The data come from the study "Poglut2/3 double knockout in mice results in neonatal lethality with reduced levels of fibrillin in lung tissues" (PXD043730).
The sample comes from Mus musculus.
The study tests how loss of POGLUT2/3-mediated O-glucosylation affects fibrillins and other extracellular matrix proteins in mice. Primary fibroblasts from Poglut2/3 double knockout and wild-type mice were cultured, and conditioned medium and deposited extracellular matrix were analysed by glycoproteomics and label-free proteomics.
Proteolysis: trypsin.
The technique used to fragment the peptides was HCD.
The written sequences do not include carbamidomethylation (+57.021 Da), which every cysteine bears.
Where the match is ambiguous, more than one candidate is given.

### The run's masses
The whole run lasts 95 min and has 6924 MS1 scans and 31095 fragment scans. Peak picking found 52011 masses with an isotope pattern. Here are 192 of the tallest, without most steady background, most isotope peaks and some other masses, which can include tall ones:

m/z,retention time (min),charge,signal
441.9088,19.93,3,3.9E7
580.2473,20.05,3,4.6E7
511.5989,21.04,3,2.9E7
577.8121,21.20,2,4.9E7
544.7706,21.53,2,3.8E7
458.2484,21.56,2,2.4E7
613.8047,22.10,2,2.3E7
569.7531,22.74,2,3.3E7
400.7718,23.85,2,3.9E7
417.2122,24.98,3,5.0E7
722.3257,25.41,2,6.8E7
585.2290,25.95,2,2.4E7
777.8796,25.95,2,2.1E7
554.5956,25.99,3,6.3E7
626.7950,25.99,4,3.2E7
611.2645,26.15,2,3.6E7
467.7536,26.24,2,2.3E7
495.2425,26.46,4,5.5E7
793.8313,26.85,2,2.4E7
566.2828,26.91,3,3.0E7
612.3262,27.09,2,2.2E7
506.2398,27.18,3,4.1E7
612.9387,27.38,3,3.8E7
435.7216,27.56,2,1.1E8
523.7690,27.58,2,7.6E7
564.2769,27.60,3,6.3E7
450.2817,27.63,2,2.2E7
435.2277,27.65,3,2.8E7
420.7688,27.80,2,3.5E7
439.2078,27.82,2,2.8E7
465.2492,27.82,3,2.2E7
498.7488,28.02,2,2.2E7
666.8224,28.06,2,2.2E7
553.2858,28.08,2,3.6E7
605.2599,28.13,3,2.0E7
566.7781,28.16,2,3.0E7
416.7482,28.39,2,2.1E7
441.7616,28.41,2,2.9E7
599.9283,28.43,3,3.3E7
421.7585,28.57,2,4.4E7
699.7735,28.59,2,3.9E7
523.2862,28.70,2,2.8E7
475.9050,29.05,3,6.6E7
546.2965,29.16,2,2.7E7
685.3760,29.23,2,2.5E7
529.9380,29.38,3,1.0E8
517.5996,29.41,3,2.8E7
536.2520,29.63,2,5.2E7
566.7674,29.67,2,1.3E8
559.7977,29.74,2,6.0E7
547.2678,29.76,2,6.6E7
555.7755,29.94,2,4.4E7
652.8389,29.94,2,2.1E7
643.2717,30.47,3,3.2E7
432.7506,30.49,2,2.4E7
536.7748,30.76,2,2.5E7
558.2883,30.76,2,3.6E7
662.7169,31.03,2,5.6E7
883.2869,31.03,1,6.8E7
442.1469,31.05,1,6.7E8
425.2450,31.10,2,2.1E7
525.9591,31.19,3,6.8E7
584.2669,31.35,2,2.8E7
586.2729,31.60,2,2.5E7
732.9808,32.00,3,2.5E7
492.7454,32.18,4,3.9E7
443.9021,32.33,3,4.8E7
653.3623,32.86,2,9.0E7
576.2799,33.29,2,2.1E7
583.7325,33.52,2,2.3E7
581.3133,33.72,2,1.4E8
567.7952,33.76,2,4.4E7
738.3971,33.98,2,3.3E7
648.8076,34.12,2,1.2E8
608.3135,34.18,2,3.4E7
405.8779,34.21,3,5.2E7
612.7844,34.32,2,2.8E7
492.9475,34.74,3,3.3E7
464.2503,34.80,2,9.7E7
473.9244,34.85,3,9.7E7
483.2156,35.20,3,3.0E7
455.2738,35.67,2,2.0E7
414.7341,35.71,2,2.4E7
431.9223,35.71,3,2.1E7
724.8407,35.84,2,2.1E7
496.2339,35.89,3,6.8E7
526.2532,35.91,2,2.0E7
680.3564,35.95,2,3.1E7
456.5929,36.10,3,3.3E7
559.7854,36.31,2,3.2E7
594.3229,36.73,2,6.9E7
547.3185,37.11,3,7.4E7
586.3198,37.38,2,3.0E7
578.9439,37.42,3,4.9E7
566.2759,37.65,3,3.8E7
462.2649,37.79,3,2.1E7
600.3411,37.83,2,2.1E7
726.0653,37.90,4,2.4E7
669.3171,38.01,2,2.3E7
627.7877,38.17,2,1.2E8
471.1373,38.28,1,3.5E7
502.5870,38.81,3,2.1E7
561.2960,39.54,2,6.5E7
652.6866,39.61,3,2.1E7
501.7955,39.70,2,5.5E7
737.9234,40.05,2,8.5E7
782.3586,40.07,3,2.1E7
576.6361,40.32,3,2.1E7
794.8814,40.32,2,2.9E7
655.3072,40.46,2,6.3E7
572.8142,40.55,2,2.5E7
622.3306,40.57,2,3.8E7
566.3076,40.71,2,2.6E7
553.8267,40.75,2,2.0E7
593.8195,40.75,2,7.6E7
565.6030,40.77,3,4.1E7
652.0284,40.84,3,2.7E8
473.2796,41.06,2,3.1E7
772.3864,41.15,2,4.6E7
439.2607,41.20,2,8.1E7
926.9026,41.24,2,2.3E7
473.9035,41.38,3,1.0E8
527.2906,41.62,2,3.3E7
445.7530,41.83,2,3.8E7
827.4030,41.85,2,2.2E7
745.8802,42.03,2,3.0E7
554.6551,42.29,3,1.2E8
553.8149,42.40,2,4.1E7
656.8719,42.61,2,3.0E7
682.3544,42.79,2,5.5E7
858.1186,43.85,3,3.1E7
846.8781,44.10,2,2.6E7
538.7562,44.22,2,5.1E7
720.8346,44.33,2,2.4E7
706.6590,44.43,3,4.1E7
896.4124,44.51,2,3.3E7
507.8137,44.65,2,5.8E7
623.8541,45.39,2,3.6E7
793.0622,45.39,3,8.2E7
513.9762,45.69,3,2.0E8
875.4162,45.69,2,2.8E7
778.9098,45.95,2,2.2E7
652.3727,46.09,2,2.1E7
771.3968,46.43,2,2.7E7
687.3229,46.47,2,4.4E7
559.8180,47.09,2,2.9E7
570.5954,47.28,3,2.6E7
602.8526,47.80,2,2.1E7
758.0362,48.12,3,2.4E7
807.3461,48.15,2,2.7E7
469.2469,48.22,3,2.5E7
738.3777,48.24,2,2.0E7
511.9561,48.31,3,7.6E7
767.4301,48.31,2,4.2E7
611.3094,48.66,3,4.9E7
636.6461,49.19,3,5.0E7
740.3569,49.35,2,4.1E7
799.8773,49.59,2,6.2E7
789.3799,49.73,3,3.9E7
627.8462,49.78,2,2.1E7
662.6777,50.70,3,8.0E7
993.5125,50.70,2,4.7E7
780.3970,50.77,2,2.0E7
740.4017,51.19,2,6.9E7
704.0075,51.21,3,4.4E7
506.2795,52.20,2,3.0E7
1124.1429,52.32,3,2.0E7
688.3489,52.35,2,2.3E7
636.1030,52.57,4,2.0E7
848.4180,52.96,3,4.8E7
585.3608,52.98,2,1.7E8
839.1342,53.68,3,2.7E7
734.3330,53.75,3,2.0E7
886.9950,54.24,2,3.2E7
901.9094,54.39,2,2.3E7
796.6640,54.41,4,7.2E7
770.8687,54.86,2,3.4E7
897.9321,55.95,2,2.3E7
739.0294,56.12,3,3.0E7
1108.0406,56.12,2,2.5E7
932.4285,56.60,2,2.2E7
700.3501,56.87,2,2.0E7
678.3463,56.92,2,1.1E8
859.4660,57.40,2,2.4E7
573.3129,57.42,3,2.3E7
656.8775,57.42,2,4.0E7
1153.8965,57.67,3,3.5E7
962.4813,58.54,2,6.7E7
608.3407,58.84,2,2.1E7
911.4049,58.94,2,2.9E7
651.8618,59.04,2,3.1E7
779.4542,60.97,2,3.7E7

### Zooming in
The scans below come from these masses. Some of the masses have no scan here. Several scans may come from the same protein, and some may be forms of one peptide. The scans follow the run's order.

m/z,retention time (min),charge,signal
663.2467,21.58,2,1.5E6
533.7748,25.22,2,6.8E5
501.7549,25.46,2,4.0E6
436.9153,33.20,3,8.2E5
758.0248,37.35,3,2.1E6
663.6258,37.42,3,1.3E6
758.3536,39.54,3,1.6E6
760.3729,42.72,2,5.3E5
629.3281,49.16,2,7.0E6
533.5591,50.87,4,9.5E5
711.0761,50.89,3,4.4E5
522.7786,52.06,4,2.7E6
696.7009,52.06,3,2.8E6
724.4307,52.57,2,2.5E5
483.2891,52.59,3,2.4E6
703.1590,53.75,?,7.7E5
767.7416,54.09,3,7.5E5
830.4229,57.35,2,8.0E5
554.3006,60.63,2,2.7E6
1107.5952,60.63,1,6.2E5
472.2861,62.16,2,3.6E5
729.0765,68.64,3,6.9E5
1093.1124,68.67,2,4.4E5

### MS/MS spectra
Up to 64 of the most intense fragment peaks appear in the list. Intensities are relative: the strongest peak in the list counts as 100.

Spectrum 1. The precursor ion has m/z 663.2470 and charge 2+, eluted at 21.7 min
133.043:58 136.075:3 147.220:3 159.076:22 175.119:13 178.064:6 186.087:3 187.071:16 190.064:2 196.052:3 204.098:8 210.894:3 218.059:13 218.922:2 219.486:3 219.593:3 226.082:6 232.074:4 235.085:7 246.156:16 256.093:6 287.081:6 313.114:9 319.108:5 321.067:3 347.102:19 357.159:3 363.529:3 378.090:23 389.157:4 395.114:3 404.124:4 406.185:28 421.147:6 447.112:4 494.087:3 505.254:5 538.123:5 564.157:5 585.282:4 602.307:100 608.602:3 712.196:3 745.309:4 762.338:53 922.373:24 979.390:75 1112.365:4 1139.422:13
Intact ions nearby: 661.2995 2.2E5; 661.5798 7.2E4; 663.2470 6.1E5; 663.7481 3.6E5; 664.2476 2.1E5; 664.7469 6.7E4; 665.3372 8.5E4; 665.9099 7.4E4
Fragment annotation:
175.119: y1 +R
246.156: y2 +A
406.185: y3 +C
505.254: y4 +V
602.307: y5 +P
762.338: y6 +C
922.373: y7 +C
979.390: y8 +G
1139.422: y9 +C
187.071: b2 +DA
347.102: b3 +C
404.124: b4 +G
564.157: b5 +C
389.157: y3-NH3
585.282: y5-NH3
745.309: y6-NH3
159.076: a2
319.108: a3
190.064: int CG-CO
218.059: int CG
232.074: int AC
321.067: int CC
357.159: int CPV
378.090: int CGC
538.123: int CGCC
133.043: immonium C(cam)
Peptide call: DACGCCPVCAR
Probability: 99%
Next best: nothing close

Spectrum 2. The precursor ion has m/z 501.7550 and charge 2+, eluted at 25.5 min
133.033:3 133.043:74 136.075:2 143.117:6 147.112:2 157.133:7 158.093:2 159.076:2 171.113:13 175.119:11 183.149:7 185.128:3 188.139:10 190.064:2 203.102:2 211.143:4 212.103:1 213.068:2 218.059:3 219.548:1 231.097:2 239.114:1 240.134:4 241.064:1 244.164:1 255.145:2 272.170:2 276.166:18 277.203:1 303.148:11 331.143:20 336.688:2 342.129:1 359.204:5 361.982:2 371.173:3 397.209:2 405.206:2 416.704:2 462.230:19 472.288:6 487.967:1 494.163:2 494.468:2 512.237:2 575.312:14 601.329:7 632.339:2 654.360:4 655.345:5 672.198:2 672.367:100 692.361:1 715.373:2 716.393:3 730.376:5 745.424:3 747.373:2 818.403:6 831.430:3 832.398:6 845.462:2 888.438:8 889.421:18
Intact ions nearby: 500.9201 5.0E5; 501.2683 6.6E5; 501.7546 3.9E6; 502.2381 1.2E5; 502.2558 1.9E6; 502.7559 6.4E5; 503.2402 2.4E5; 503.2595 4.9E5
Fragment annotation:
175.119: y1 +R
276.166: y2 +T
405.206: y3 +E
462.230: y4 +G
575.312: y5 +L
672.367: y6 +P
336.688: y6(2+)
832.398: y7 +C
416.704: y7(2+)
889.421: y8 +G
171.113: b2 +LG
331.143: b3 +C
158.093: y1-NH3
654.360: y6-H2O
655.345: y6-NH3
143.117: a2
303.148: a3
183.149: int PL-CO
190.064: int GC-CO
203.102: int ET-CO
211.143: int PL
218.059: int GC
231.097: int ET
371.173: int CPL
397.209: int PLGE
133.043: immonium C(cam)
Peptide call: LGCPLGETR
Probability: 99%
Next best: nothing close

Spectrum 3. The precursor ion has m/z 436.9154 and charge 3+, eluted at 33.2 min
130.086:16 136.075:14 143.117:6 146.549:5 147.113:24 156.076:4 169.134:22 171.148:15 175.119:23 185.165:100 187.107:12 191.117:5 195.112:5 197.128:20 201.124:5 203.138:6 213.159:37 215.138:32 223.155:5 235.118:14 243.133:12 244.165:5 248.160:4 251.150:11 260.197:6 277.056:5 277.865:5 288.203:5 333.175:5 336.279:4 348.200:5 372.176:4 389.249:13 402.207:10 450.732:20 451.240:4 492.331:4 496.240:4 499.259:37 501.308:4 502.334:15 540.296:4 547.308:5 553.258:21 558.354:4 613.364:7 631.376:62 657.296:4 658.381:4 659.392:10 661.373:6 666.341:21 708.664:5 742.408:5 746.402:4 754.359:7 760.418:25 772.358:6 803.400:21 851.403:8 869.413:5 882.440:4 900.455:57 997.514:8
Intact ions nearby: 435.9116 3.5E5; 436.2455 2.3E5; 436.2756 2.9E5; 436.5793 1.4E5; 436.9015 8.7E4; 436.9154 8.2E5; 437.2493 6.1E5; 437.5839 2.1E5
Fragment annotation:
147.113: y1 +K
333.175: y3 +GE
496.240: y4 +Y
553.258: y5 +G
666.341: y6 +L
803.400: y7 +H
402.207: y7(2+)
900.455: y8 +P
450.732: y8(2+)
997.514: y9 +P
499.259: y9(2+)
213.159: b2 +IV
130.086: y1-NH3
882.440: y8-H2O
185.165: a2
169.134: int VP-CO
195.112: int PP
197.128: int VP
223.155: int HL-CO
235.118: int PH
251.150: int HL
348.200: int PHL
136.075: immonium Y
Peptide call: IVVPPHLGYGEK
Probability: 99%
Next best: nothing close

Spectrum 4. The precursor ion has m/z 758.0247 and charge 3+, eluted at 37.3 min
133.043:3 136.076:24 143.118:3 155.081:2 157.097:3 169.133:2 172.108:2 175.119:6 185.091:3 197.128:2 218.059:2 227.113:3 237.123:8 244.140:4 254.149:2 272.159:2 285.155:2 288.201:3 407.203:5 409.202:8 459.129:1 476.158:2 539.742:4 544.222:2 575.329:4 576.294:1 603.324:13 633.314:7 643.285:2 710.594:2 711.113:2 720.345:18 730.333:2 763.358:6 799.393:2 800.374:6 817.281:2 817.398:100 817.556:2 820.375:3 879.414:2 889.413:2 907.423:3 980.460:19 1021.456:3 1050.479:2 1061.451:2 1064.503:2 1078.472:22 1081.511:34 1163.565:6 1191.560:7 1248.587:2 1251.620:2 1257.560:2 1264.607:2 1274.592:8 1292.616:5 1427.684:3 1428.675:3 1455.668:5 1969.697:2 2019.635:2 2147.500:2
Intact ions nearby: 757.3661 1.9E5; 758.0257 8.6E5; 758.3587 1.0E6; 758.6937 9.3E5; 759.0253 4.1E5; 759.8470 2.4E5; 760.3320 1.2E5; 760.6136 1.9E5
Fragment annotation:
175.119: y1 +R
288.201: y2 +L
576.294: y4 +CQ
633.314: y5 +G
720.345: y6 +S
817.398: y7 +P
409.202: y7(2+)
980.460: y8 +Y
1081.511: y9 +T
1251.620: y11 +GI
244.140: b2 +SR
407.203: b3 +Y
603.324: b5 +PV
763.358: b6 +C
820.375: b7 +G
1021.456: b9 +SN
1078.472: b10 +G
539.742: b10(2+)
1191.560: b11 +I
1292.616: b12 +T
1455.668: b13 +Y
799.393: y7-H2O
800.374: y7-NH3
227.113: b2-NH3
1061.451: b10-NH3
1274.592: b12-H2O
575.329: a5
1050.479: a10
1163.565: a11
1264.607: a12
157.097: int PS-CO
169.133: int PV-CO
185.091: int PS
197.128: int PV
218.059: int CG
254.149: int GIT-H2O
272.159: int GIT
285.155: int NGI
643.285: int PSGCQL
133.043: immonium C(cam)
136.076: immonium Y
Peptide call: SRYPVCGSNGITYPSGCQLR
Probability: 99%
Next best: nothing close

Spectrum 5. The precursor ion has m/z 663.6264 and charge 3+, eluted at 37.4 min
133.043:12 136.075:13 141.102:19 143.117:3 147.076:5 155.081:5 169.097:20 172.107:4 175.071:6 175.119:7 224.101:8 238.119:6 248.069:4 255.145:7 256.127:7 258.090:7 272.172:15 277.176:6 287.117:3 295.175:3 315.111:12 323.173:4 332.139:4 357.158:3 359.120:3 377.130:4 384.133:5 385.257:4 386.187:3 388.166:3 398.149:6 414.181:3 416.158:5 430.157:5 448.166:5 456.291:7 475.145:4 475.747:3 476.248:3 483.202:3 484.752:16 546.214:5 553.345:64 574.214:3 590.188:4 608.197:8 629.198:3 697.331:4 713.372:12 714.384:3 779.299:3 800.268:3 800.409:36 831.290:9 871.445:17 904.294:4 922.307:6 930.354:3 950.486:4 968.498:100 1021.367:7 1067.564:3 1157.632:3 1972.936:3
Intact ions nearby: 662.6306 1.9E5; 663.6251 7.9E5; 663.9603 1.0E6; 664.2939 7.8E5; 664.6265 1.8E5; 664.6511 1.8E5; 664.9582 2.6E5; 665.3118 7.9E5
Fragment annotation:
175.119: y1 +R
272.172: y2 +P
385.257: y3 +L
456.291: y4 +A
553.345: y5 +P
277.176: y5(2+)
713.372: y6 +C
800.409: y7 +S
871.445: y8 +A
968.498: y9 +P
484.752: y9(2+)
1067.564: y10 +V
175.071: b2 +SS
377.130: b4 +SD
448.166: b5 +A
608.197: b6 +C
922.307: b9 +GPC
1021.367: b10 +V
255.145: y2-NH3
950.486: y9-H2O
475.747: y9-H2O(2+)
359.120: b4-H2O
430.157: b5-H2O
590.188: b6-H2O
904.294: b9-H2O
147.076: a2
141.102: int PA-CO
155.081: int GP
169.097: int PA
238.119: int PAS-H2O
248.069: int SC
256.127: int PAS
258.090: int PC
315.111: int CGP
357.158: int PCV
414.181: int GPCV
416.158: int PASC
475.145: int CGPC
133.043: immonium C(cam)
476.248: y9-H2O(2+) isotope
Peptide call: SSSDACGPCVPASCPALPR
Probability: 99%
Next best: nothing close

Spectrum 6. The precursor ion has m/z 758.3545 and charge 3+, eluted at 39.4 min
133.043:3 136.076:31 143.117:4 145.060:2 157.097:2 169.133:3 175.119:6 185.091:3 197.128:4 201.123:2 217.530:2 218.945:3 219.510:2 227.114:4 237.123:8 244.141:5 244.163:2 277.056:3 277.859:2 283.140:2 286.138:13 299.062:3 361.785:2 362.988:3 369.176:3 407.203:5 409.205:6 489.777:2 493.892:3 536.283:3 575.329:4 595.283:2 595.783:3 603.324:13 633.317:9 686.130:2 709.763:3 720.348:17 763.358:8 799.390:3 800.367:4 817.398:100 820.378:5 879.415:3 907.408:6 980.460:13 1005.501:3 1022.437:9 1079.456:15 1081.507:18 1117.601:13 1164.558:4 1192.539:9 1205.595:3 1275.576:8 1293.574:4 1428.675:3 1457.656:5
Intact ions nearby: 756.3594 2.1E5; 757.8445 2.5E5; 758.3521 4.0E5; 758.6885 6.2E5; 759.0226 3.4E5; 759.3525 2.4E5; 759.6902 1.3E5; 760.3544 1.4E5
Compared with scan 4, this peptide measures about 0.99 Da heavier. Recurring here: scan 4's b7, y1, y5, y6, y7, y7(2+), y8 and y9. Moved by the same mass: scan 4's b9 to 1022.437, b10 to 1079.456, b11 to 1192.539.
Fragment annotation:
175.119: y1 +R
633.317: y5
720.348: y6 +S
817.398: y7 +P
409.205: y7(2+)
980.460: y8 +Y
1081.507: y9 +T
244.141: b2 +SR
407.203: b3 +Y
603.324: b5 +PV
763.358: b6 +C
820.378: b7 +G
907.408: b8 +S
1022.437: b9 +N[+0.9840]
1079.456: b10 +G
1192.539: b11 +I
799.390: y7-H2O
800.367: y7-NH3
227.114: b2-NH3
1275.576: b12-H2O
575.329: a5
879.415: a8
145.060: int GS
157.097: int PS-CO
169.133: int PV-CO
185.091: int PS
197.128: int PV
286.138: int N[+0.9840]GI
133.043: immonium C(cam)
136.076: immonium Y
Peptide call: SRYPVCGSN[+0.9840]GITYPSGCQLR
Probability: 99%
Next best: nothing close

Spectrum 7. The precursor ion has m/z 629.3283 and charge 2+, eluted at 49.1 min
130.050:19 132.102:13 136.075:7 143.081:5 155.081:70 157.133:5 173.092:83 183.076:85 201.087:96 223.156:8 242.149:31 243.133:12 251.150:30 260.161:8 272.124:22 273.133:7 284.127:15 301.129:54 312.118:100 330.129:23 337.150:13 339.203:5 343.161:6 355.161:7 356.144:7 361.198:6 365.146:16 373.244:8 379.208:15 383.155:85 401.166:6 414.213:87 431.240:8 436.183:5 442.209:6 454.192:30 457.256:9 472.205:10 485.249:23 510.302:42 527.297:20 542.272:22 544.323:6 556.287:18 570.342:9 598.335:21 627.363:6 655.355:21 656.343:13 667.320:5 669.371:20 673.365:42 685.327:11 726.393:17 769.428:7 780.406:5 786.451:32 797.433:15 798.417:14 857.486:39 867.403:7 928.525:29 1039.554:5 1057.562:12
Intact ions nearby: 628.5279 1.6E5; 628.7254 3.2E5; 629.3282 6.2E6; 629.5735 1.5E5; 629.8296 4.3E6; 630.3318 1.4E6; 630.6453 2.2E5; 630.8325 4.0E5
Fragment annotation:
132.102: y1 +L
260.161: y2 +Q
373.244: y3 +L
510.302: y4 +H
673.365: y5 +Y
786.451: y6 +I
857.486: y7 +A
928.525: y8 +A
1057.562: y9 +E
201.087: b2 +EA
330.129: b3 +E
401.166: b4 +A
472.205: b5 +A
242.149: y2-H2O
243.133: y2-NH3
656.343: y5-NH3
769.428: y6-NH3
1039.554: y9-H2O
556.287: y10-NH3(2+)
183.076: b2-H2O
312.118: b3-H2O
383.155: b4-H2O
454.192: b5-H2O
867.403: b8-H2O
173.092: a2
143.081: int AA
223.156: int HL-CO
251.150: int HL
272.124: int AEA
273.133: int YH-CO
301.129: int YH
343.161: int AEAA
379.208: int HLQ
414.213: int IYH
485.249: int AIYH
527.297: int IYHL
542.272: int YHLQ
136.075: immonium Y
Peptide call: EAEAAIYHLQL
Probability: 99%
Next best: nothing close

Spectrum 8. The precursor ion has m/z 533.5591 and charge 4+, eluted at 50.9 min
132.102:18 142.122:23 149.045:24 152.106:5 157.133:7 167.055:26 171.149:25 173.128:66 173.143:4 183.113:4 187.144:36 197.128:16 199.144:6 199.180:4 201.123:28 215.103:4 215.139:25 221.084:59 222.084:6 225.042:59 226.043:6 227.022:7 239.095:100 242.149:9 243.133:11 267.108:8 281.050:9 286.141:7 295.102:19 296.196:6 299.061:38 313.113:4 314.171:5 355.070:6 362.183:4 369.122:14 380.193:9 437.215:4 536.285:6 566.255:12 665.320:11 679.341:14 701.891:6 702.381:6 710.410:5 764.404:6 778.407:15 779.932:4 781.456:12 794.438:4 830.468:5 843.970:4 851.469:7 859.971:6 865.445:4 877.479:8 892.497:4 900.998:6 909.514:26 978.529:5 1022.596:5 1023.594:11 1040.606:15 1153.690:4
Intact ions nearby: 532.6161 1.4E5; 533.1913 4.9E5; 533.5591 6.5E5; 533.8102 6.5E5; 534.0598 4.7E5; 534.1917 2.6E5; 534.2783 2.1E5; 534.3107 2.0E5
Fragment annotation:
132.102: y1 +L
702.381: y7
830.468: y8 +K
1040.606: y10 +PL
1153.690: y11 +I
710.410: y13(2+) +HE
859.971: y16(2+) +DAL
909.514: y17(2+) +V
215.139: b2 +IT
978.529: b9
900.998: b17(2+)
242.149: y2-H2O
243.133: y2-NH3
314.171: y3-NH3
1022.596: y10-H2O
1023.594: y10-NH3
701.891: y13-NH3(2+)
851.469: y16-NH3(2+)
197.128: b2-H2O
296.196: b3-H2O
892.497: b17-NH3(2+)
187.144: a2
286.141: int VDA
362.183: int LHE-H2O
380.193: int LHE
437.215: int DALH
Peptide call: ITVVDALHEIPLKKGEGAQL
Probability: 99%
Next best: nothing close

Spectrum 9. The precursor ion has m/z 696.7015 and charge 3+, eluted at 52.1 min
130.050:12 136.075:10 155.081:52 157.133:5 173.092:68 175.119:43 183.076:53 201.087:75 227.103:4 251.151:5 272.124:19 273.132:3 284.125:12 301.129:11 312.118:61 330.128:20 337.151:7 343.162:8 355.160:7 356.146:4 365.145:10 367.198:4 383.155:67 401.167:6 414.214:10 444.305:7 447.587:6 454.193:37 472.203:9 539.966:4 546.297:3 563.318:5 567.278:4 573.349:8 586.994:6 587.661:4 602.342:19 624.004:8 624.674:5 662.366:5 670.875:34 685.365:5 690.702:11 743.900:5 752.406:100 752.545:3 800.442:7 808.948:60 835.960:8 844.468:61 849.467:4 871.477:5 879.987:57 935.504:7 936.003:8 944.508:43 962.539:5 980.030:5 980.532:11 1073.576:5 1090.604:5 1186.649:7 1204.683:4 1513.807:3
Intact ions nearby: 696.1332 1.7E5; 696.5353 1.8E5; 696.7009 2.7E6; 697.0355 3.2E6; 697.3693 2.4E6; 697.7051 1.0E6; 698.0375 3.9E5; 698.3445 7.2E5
Compared with scan 7, this peptide measures about 830.44 Da heavier. Recurring here: scan 7's b2, b3, b4 and b5. Moved by the same mass: scan 7's y1 to 962.539 (y7 here), y2 to 1090.604 (y8 here).
Fragment annotation:
175.119: y1 +R
444.305: y3 +LR
573.349: y4 +E
962.539: y7 +LFE
1090.604: y8 +Q
602.342: y9(2+) +L
670.875: y10(2+) +H
752.406: y11(2+) +Y
808.948: y12(2+) +I
844.468: y13(2+) +A
879.987: y14(2+) +A
586.994: y14(3+)
944.508: y15(2+) +E
980.030: y16(2+) +A
201.087: b2 +EA
330.128: b3 +E
401.167: b4 +A
472.203: b5 +A
685.365: y5-NH3
1073.576: y8-NH3
1186.649: y9-NH3
662.366: y10-NH3(2+)
743.900: y11-NH3(2+)
800.442: y12-NH3(2+)
835.960: y13-NH3(2+)
871.477: y14-NH3(2+)
935.504: y15-H2O(2+)
936.003: y15-NH3(2+)
183.076: b2-H2O
312.118: b3-H2O
383.155: b4-H2O
454.193: b5-H2O
567.278: b6-H2O
173.092: a2
690.702: precursor-H2O(3+)
251.151: int HL
272.124: int AEA
273.132: int YH-CO
301.129: int YH
343.162: int AEAA
414.214: int IYH
136.075: immonium Y
980.532: y16(2+) isotope
Peptide call: EAEAAIYHLQLFEELRR
Probability: 99%
Next best: nothing close

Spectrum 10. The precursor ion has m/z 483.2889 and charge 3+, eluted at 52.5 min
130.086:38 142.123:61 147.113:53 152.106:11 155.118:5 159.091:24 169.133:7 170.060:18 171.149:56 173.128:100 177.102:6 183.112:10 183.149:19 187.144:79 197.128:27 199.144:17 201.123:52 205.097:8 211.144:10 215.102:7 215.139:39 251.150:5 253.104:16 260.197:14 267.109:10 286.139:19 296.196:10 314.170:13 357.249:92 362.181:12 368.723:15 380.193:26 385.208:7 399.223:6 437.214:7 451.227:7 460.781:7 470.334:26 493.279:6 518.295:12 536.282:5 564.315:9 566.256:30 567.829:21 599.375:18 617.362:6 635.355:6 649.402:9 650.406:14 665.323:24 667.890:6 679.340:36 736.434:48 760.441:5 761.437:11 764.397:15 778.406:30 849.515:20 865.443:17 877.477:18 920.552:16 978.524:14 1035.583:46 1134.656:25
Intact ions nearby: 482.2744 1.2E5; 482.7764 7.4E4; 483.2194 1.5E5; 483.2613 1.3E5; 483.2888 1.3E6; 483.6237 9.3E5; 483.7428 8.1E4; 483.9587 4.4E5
Against scan 8, the neutral mass is about 683.36 Da lighter. Shared peaks include that scan's b2 and b9. Moved by the same mass, divided by the ion's charge: scan 8's y10 to 357.249 (y3 here), y11 to 470.334 (y4 here), y13(2+) to 368.723 (y6(2+) here), y16(2+) to 518.295 (y9(2+) here), y17(2+) to 567.829 (y10(2+) here).
Fragment annotation:
147.113: y1 +K
260.197: y2 +L
357.249: y3 +P
470.334: y4 +I
599.375: y5 +E
736.434: y6 +H
368.723: y6(2+)
849.515: y7 +L
920.552: y8 +A
460.781: y8(2+)
1035.583: y9 +D
518.295: y9(2+)
1134.656: y10 +V
567.829: y10(2+)
617.362: y11(2+) +V
667.890: y12(2+) +T
215.139: b2 +IT
978.524: b9
130.086: y1-NH3
197.128: b2-H2O
296.196: b3-H2O
187.144: a2
171.149: int VV-CO
173.128: int TV-CO
183.112: int TV-H2O
183.149: int IP-CO
199.144: int VV
201.123: int TV
211.144: int IP
215.102: int VD
251.150: int LH
267.109: int HE
286.139: int VDA
314.170: int VVD
362.181: int LHE-H2O
380.193: int LHE
385.208: int VVDA
399.223: int VDAL
437.214: int DALH
451.227: int ALHE
493.279: int LHEI
Peptide call: ITVVDALHEIPLK
Probability: 99%
Next best: nothing close

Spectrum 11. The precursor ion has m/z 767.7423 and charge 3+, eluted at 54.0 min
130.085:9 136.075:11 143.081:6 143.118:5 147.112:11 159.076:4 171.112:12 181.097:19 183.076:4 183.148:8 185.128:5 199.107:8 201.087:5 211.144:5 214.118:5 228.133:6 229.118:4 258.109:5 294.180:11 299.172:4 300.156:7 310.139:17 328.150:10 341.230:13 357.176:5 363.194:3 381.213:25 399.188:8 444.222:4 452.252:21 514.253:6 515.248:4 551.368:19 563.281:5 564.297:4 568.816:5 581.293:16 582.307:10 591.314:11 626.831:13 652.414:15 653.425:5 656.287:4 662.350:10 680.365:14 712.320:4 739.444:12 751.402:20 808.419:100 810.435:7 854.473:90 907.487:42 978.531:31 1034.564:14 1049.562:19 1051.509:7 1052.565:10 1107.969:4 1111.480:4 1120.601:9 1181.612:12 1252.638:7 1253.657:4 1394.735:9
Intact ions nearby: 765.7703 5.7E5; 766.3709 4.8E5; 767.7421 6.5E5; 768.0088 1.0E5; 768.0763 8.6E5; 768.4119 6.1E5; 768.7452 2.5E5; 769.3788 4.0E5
Fragment annotation:
147.112: y1 +K
294.180: y2 +F
381.213: y3 +S
452.252: y4 +A
581.293: y5 +E
680.365: y6 +V
751.402: y7 +A
808.419: y8 +G
907.487: y9 +V
978.531: y10 +A
1049.562: y11 +A
1120.601: y12 +A
341.230: b3 +RLA
551.368: b5 +PI
652.414: b6 +T
739.444: b7 +S
854.473: b8 +D
1052.565: b10 +PT
1181.612: b11 +E
591.314: b11(2+)
1252.638: b12 +A
626.831: b12(2+)
662.350: b13(2+) +A
1394.735: b14 +A
130.085: y1-NH3
563.281: y5-H2O
1034.564: b10-H2O
582.307: b11-H2O(2+)
143.081: int AA
143.118: int AV-CO
159.076: int AS
171.112: int AV
181.097: int PT-H2O
183.076: int EA-H2O
183.148: int PI-CO
185.128: int LA
199.107: int PT
201.087: int EA
211.144: int PI
214.118: int AAA
228.133: int AVG
229.118: int VE
299.172: int AAVG
300.156: int AVE
310.139: int PTE-H2O
328.150: int PTE
357.176: int GAVE
399.188: int PTEA
514.253: int PITSD
Peptide call: RLAPITSDPTEAAAVGAVEASFK
Probability: 99%
Next best: nothing close

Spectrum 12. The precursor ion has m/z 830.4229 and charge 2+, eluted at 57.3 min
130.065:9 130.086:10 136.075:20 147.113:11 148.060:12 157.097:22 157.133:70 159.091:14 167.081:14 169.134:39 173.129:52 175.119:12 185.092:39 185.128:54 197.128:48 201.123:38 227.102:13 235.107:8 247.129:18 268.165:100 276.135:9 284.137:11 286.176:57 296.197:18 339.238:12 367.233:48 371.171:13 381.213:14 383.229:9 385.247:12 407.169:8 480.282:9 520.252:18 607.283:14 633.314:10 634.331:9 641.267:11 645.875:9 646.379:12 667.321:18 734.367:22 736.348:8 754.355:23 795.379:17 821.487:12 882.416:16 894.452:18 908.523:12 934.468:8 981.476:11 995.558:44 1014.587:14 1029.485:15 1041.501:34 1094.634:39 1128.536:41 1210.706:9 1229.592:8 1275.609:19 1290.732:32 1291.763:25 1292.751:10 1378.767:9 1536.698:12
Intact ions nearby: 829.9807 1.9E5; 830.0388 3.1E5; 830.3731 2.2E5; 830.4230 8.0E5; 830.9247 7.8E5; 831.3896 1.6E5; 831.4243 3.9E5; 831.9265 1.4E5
Fragment annotation:
148.060: y1 +E
247.129: y2 +V
1041.501: y9
1128.536: y10 +S
1275.609: y11 +F
185.128: b2 +AI
286.176: b3 +T
385.247: b4 +V
268.165: b3-H2O
367.233: b4-H2O
634.331: b12-H2O(2+)
157.133: a2
407.169: int PDGH
520.252: int PDGHL
667.321: int PDGHLF
Peptide call: AITVFSPDGHLFQVE
Probability: 99%
Next best: nothing close

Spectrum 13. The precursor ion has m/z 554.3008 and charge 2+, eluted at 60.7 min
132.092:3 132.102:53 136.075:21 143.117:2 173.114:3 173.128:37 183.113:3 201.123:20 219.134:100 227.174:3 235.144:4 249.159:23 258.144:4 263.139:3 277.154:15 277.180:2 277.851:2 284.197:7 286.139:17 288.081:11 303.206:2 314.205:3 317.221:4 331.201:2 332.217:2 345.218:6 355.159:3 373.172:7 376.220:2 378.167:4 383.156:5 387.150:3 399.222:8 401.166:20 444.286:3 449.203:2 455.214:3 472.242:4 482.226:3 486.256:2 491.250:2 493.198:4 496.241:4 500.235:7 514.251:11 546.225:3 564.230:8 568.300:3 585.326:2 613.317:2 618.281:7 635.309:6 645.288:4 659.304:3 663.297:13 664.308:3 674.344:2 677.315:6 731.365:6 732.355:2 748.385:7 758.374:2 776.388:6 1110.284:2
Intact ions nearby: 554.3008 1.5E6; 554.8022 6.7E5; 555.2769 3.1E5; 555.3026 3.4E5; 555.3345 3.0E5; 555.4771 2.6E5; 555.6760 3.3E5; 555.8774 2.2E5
Fragment annotation:
132.102: y1 +L
219.134: y2 +S
332.217: y3 +I
277.154: b2 +IY
376.220: b3 +V
491.250: b4 +D
663.297: b6 +DG
776.388: b7 +L
201.123: y2-H2O
314.205: y3-H2O
645.288: b6-H2O
758.374: b7-H2O
249.159: a2
748.385: a7
227.174: int LI
235.144: int YV-CO
263.139: int YV
284.197: int GLI
286.139: int DGL
288.081: int DDG
378.167: int YVD
387.150: int VDDG
399.222: int DGLI
401.166: int DDGL
136.075: immonium Y
Peptide call: IYVDDGLISL
Probability: 99%
Next best: nothing close

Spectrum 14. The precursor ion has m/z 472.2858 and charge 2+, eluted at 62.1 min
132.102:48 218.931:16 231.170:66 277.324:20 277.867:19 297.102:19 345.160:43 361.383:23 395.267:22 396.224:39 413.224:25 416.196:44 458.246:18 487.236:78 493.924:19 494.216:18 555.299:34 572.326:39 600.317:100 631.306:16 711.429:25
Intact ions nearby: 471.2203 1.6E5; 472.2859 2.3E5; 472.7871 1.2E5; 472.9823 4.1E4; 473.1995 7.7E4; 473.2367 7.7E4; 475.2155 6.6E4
Fragment annotation:
132.102: y1 +L
231.170: y2 +V
345.160: b3 +CLA
416.196: b4 +A
487.236: b5 +A
600.317: b6 +L
572.326: a6
Peptide call: CLAAALIVL
Probability: 99%
Next best: nothing close

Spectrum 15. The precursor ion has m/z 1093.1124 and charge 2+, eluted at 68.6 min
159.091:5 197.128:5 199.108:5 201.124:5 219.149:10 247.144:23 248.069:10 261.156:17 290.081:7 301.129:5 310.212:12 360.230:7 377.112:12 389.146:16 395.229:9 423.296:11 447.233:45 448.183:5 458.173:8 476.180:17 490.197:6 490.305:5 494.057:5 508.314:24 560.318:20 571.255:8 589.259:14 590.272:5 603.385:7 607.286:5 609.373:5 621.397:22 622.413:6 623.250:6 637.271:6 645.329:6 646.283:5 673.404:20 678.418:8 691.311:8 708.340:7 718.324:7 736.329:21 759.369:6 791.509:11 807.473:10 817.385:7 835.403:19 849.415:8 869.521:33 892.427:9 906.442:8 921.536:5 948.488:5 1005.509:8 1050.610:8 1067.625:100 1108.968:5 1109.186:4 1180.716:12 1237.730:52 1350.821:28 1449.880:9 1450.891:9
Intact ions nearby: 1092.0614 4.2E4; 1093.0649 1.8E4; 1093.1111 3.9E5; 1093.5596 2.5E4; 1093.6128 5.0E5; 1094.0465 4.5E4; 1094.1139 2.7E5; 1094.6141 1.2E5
Fragment annotation:
261.156: y2 +NK
447.233: y3 +W
560.318: y4 +I
673.404: y5 +L
869.521: y7 +PV
1067.625: y9 +PT
1180.716: y10 +I
1237.730: y11 +G
1350.821: y12 +I
1449.880: y13 +V
247.144: b2 +VF
360.230: b3 +L
607.286: b5 +SC
736.329: b6 +E
835.403: b7 +V
948.488: b8 +I
1005.509: b9 +G
1050.610: y9-NH3
718.324: b6-H2O
817.385: b7-H2O
219.149: a2
708.340: a6
197.128: int PV
199.108: int PT
201.124: int LS
248.069: int SC
290.081: int CE
301.129: int WN
310.212: int PVL
377.112: int SCE
389.146: int CEV
395.229: int PTPV
423.296: int PVLI
476.180: int SCEV
490.197: int LSCE
508.314: int PTPVL
609.373: int PVLIW
621.397: int PTPVLI
159.091: immonium W
1450.891: y13 isotope
Peptide call: VFLSCEVIGIPTPVLIWNK
Probability: 99%
Next best: nothing close

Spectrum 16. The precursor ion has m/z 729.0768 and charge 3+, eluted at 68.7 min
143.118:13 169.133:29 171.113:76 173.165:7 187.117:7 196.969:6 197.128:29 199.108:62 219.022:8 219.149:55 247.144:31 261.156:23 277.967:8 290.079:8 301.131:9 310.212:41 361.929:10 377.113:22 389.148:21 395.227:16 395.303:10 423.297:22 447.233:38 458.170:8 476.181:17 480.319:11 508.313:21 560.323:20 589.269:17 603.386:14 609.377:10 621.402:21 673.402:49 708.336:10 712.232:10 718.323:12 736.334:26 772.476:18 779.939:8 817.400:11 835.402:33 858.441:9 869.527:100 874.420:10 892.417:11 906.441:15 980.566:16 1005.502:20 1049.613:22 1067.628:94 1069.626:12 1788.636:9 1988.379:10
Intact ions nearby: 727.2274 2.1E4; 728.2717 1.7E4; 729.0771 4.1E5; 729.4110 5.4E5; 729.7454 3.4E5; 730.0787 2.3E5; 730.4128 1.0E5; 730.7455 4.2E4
Same neutral mass as scan 15, at another charge and at about the same time. The peaks in common include that scan's b7, b9, y2, y3, y4, y5, y7 and y9.
Fragment annotation:
261.156: y2 +NK
447.233: y3 +W
560.323: y4 +I
673.402: y5 +L
772.476: y6 +V
869.527: y7 +P
1067.628: y9 +PT
247.144: b2 +VF
736.334: b6
835.402: b7 +V
1005.502: b9 +IG
1049.613: y9-H2O
589.269: b5-H2O
718.323: b6-H2O
817.400: b7-H2O
219.149: a2
708.336: a6
143.118: int IG-CO
169.133: int PV-CO
171.113: int IG
197.128: int PV
199.108: int PT
290.079: int CE
301.131: int WN
310.212: int PVL
377.113: int SCE
389.148: int CEV
395.227: int PTPV
423.297: int PVLI
476.181: int SCEV
508.313: int PTPVL
609.377: int PVLIW
621.402: int PTPVLI
Peptide call: VFLSCEVIGIPTPVLIWNK
Probability: 99%
Next best: nothing close

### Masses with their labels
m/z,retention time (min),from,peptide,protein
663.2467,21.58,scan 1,DACGCCPVCAR,Igfbp7
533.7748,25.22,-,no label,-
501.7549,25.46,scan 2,LGCPLGETR,Igfbp7
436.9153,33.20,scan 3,IVVPPHLGYGEK,Fkbp9
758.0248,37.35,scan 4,SRYPVCGSNGITYPSGCQLR,Igfbp7
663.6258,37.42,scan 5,SSSDACGPCVPASCPALPR,Igfbp7
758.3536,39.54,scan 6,SRYPVCGSN[+0.9840]GITYPSGCQLR,Igfbp7
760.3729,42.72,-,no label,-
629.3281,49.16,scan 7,EAEAAIYHLQL,Pkm
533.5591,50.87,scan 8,ITVVDALHEIPLKKGEGAQL,Igfbp7
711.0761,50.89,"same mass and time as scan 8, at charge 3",ITVVDALHEIPLKKGEGAQL,Igfbp7
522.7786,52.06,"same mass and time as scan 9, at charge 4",EAEAAIYHLQLFEELRR,Pkm
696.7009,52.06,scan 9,EAEAAIYHLQLFEELRR,Pkm
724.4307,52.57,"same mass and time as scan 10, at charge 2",ITVVDALHEIPLK,Igfbp7
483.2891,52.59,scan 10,ITVVDALHEIPLK,Igfbp7
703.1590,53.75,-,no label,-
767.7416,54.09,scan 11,RLAPITSDPTEAAAVGAVEASFK,Pkm
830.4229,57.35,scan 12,AITVFSPDGHLFQVE,Psma7 (or a close relative)
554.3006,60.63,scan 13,IYVDDGLISL,Pkm
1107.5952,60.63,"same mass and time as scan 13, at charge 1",IYVDDGLISL,Pkm
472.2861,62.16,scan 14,CLAAALIVL,a variant or close relative of Pkm
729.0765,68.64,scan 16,VFLSCEVIGIPTPVLIWNK,Igfbp7
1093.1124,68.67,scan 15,VFLSCEVIGIPTPVLIWNK,Igfbp7

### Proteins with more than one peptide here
- Scans 1, 2, 4, 5, 6, 8, 10, 15 and 16: 7 peptides of Insulin-like growth factor-binding protein 7 (Igfbp7, Q61581). These scans cover residues 26-64, 114-133, 176-194 and 262-281 of its 281 residues.
- Scans 7, 9, 11, 13 and 14: 5 peptides of Pyruvate kinase PKM (Pkm, P52480) or of its close relatives.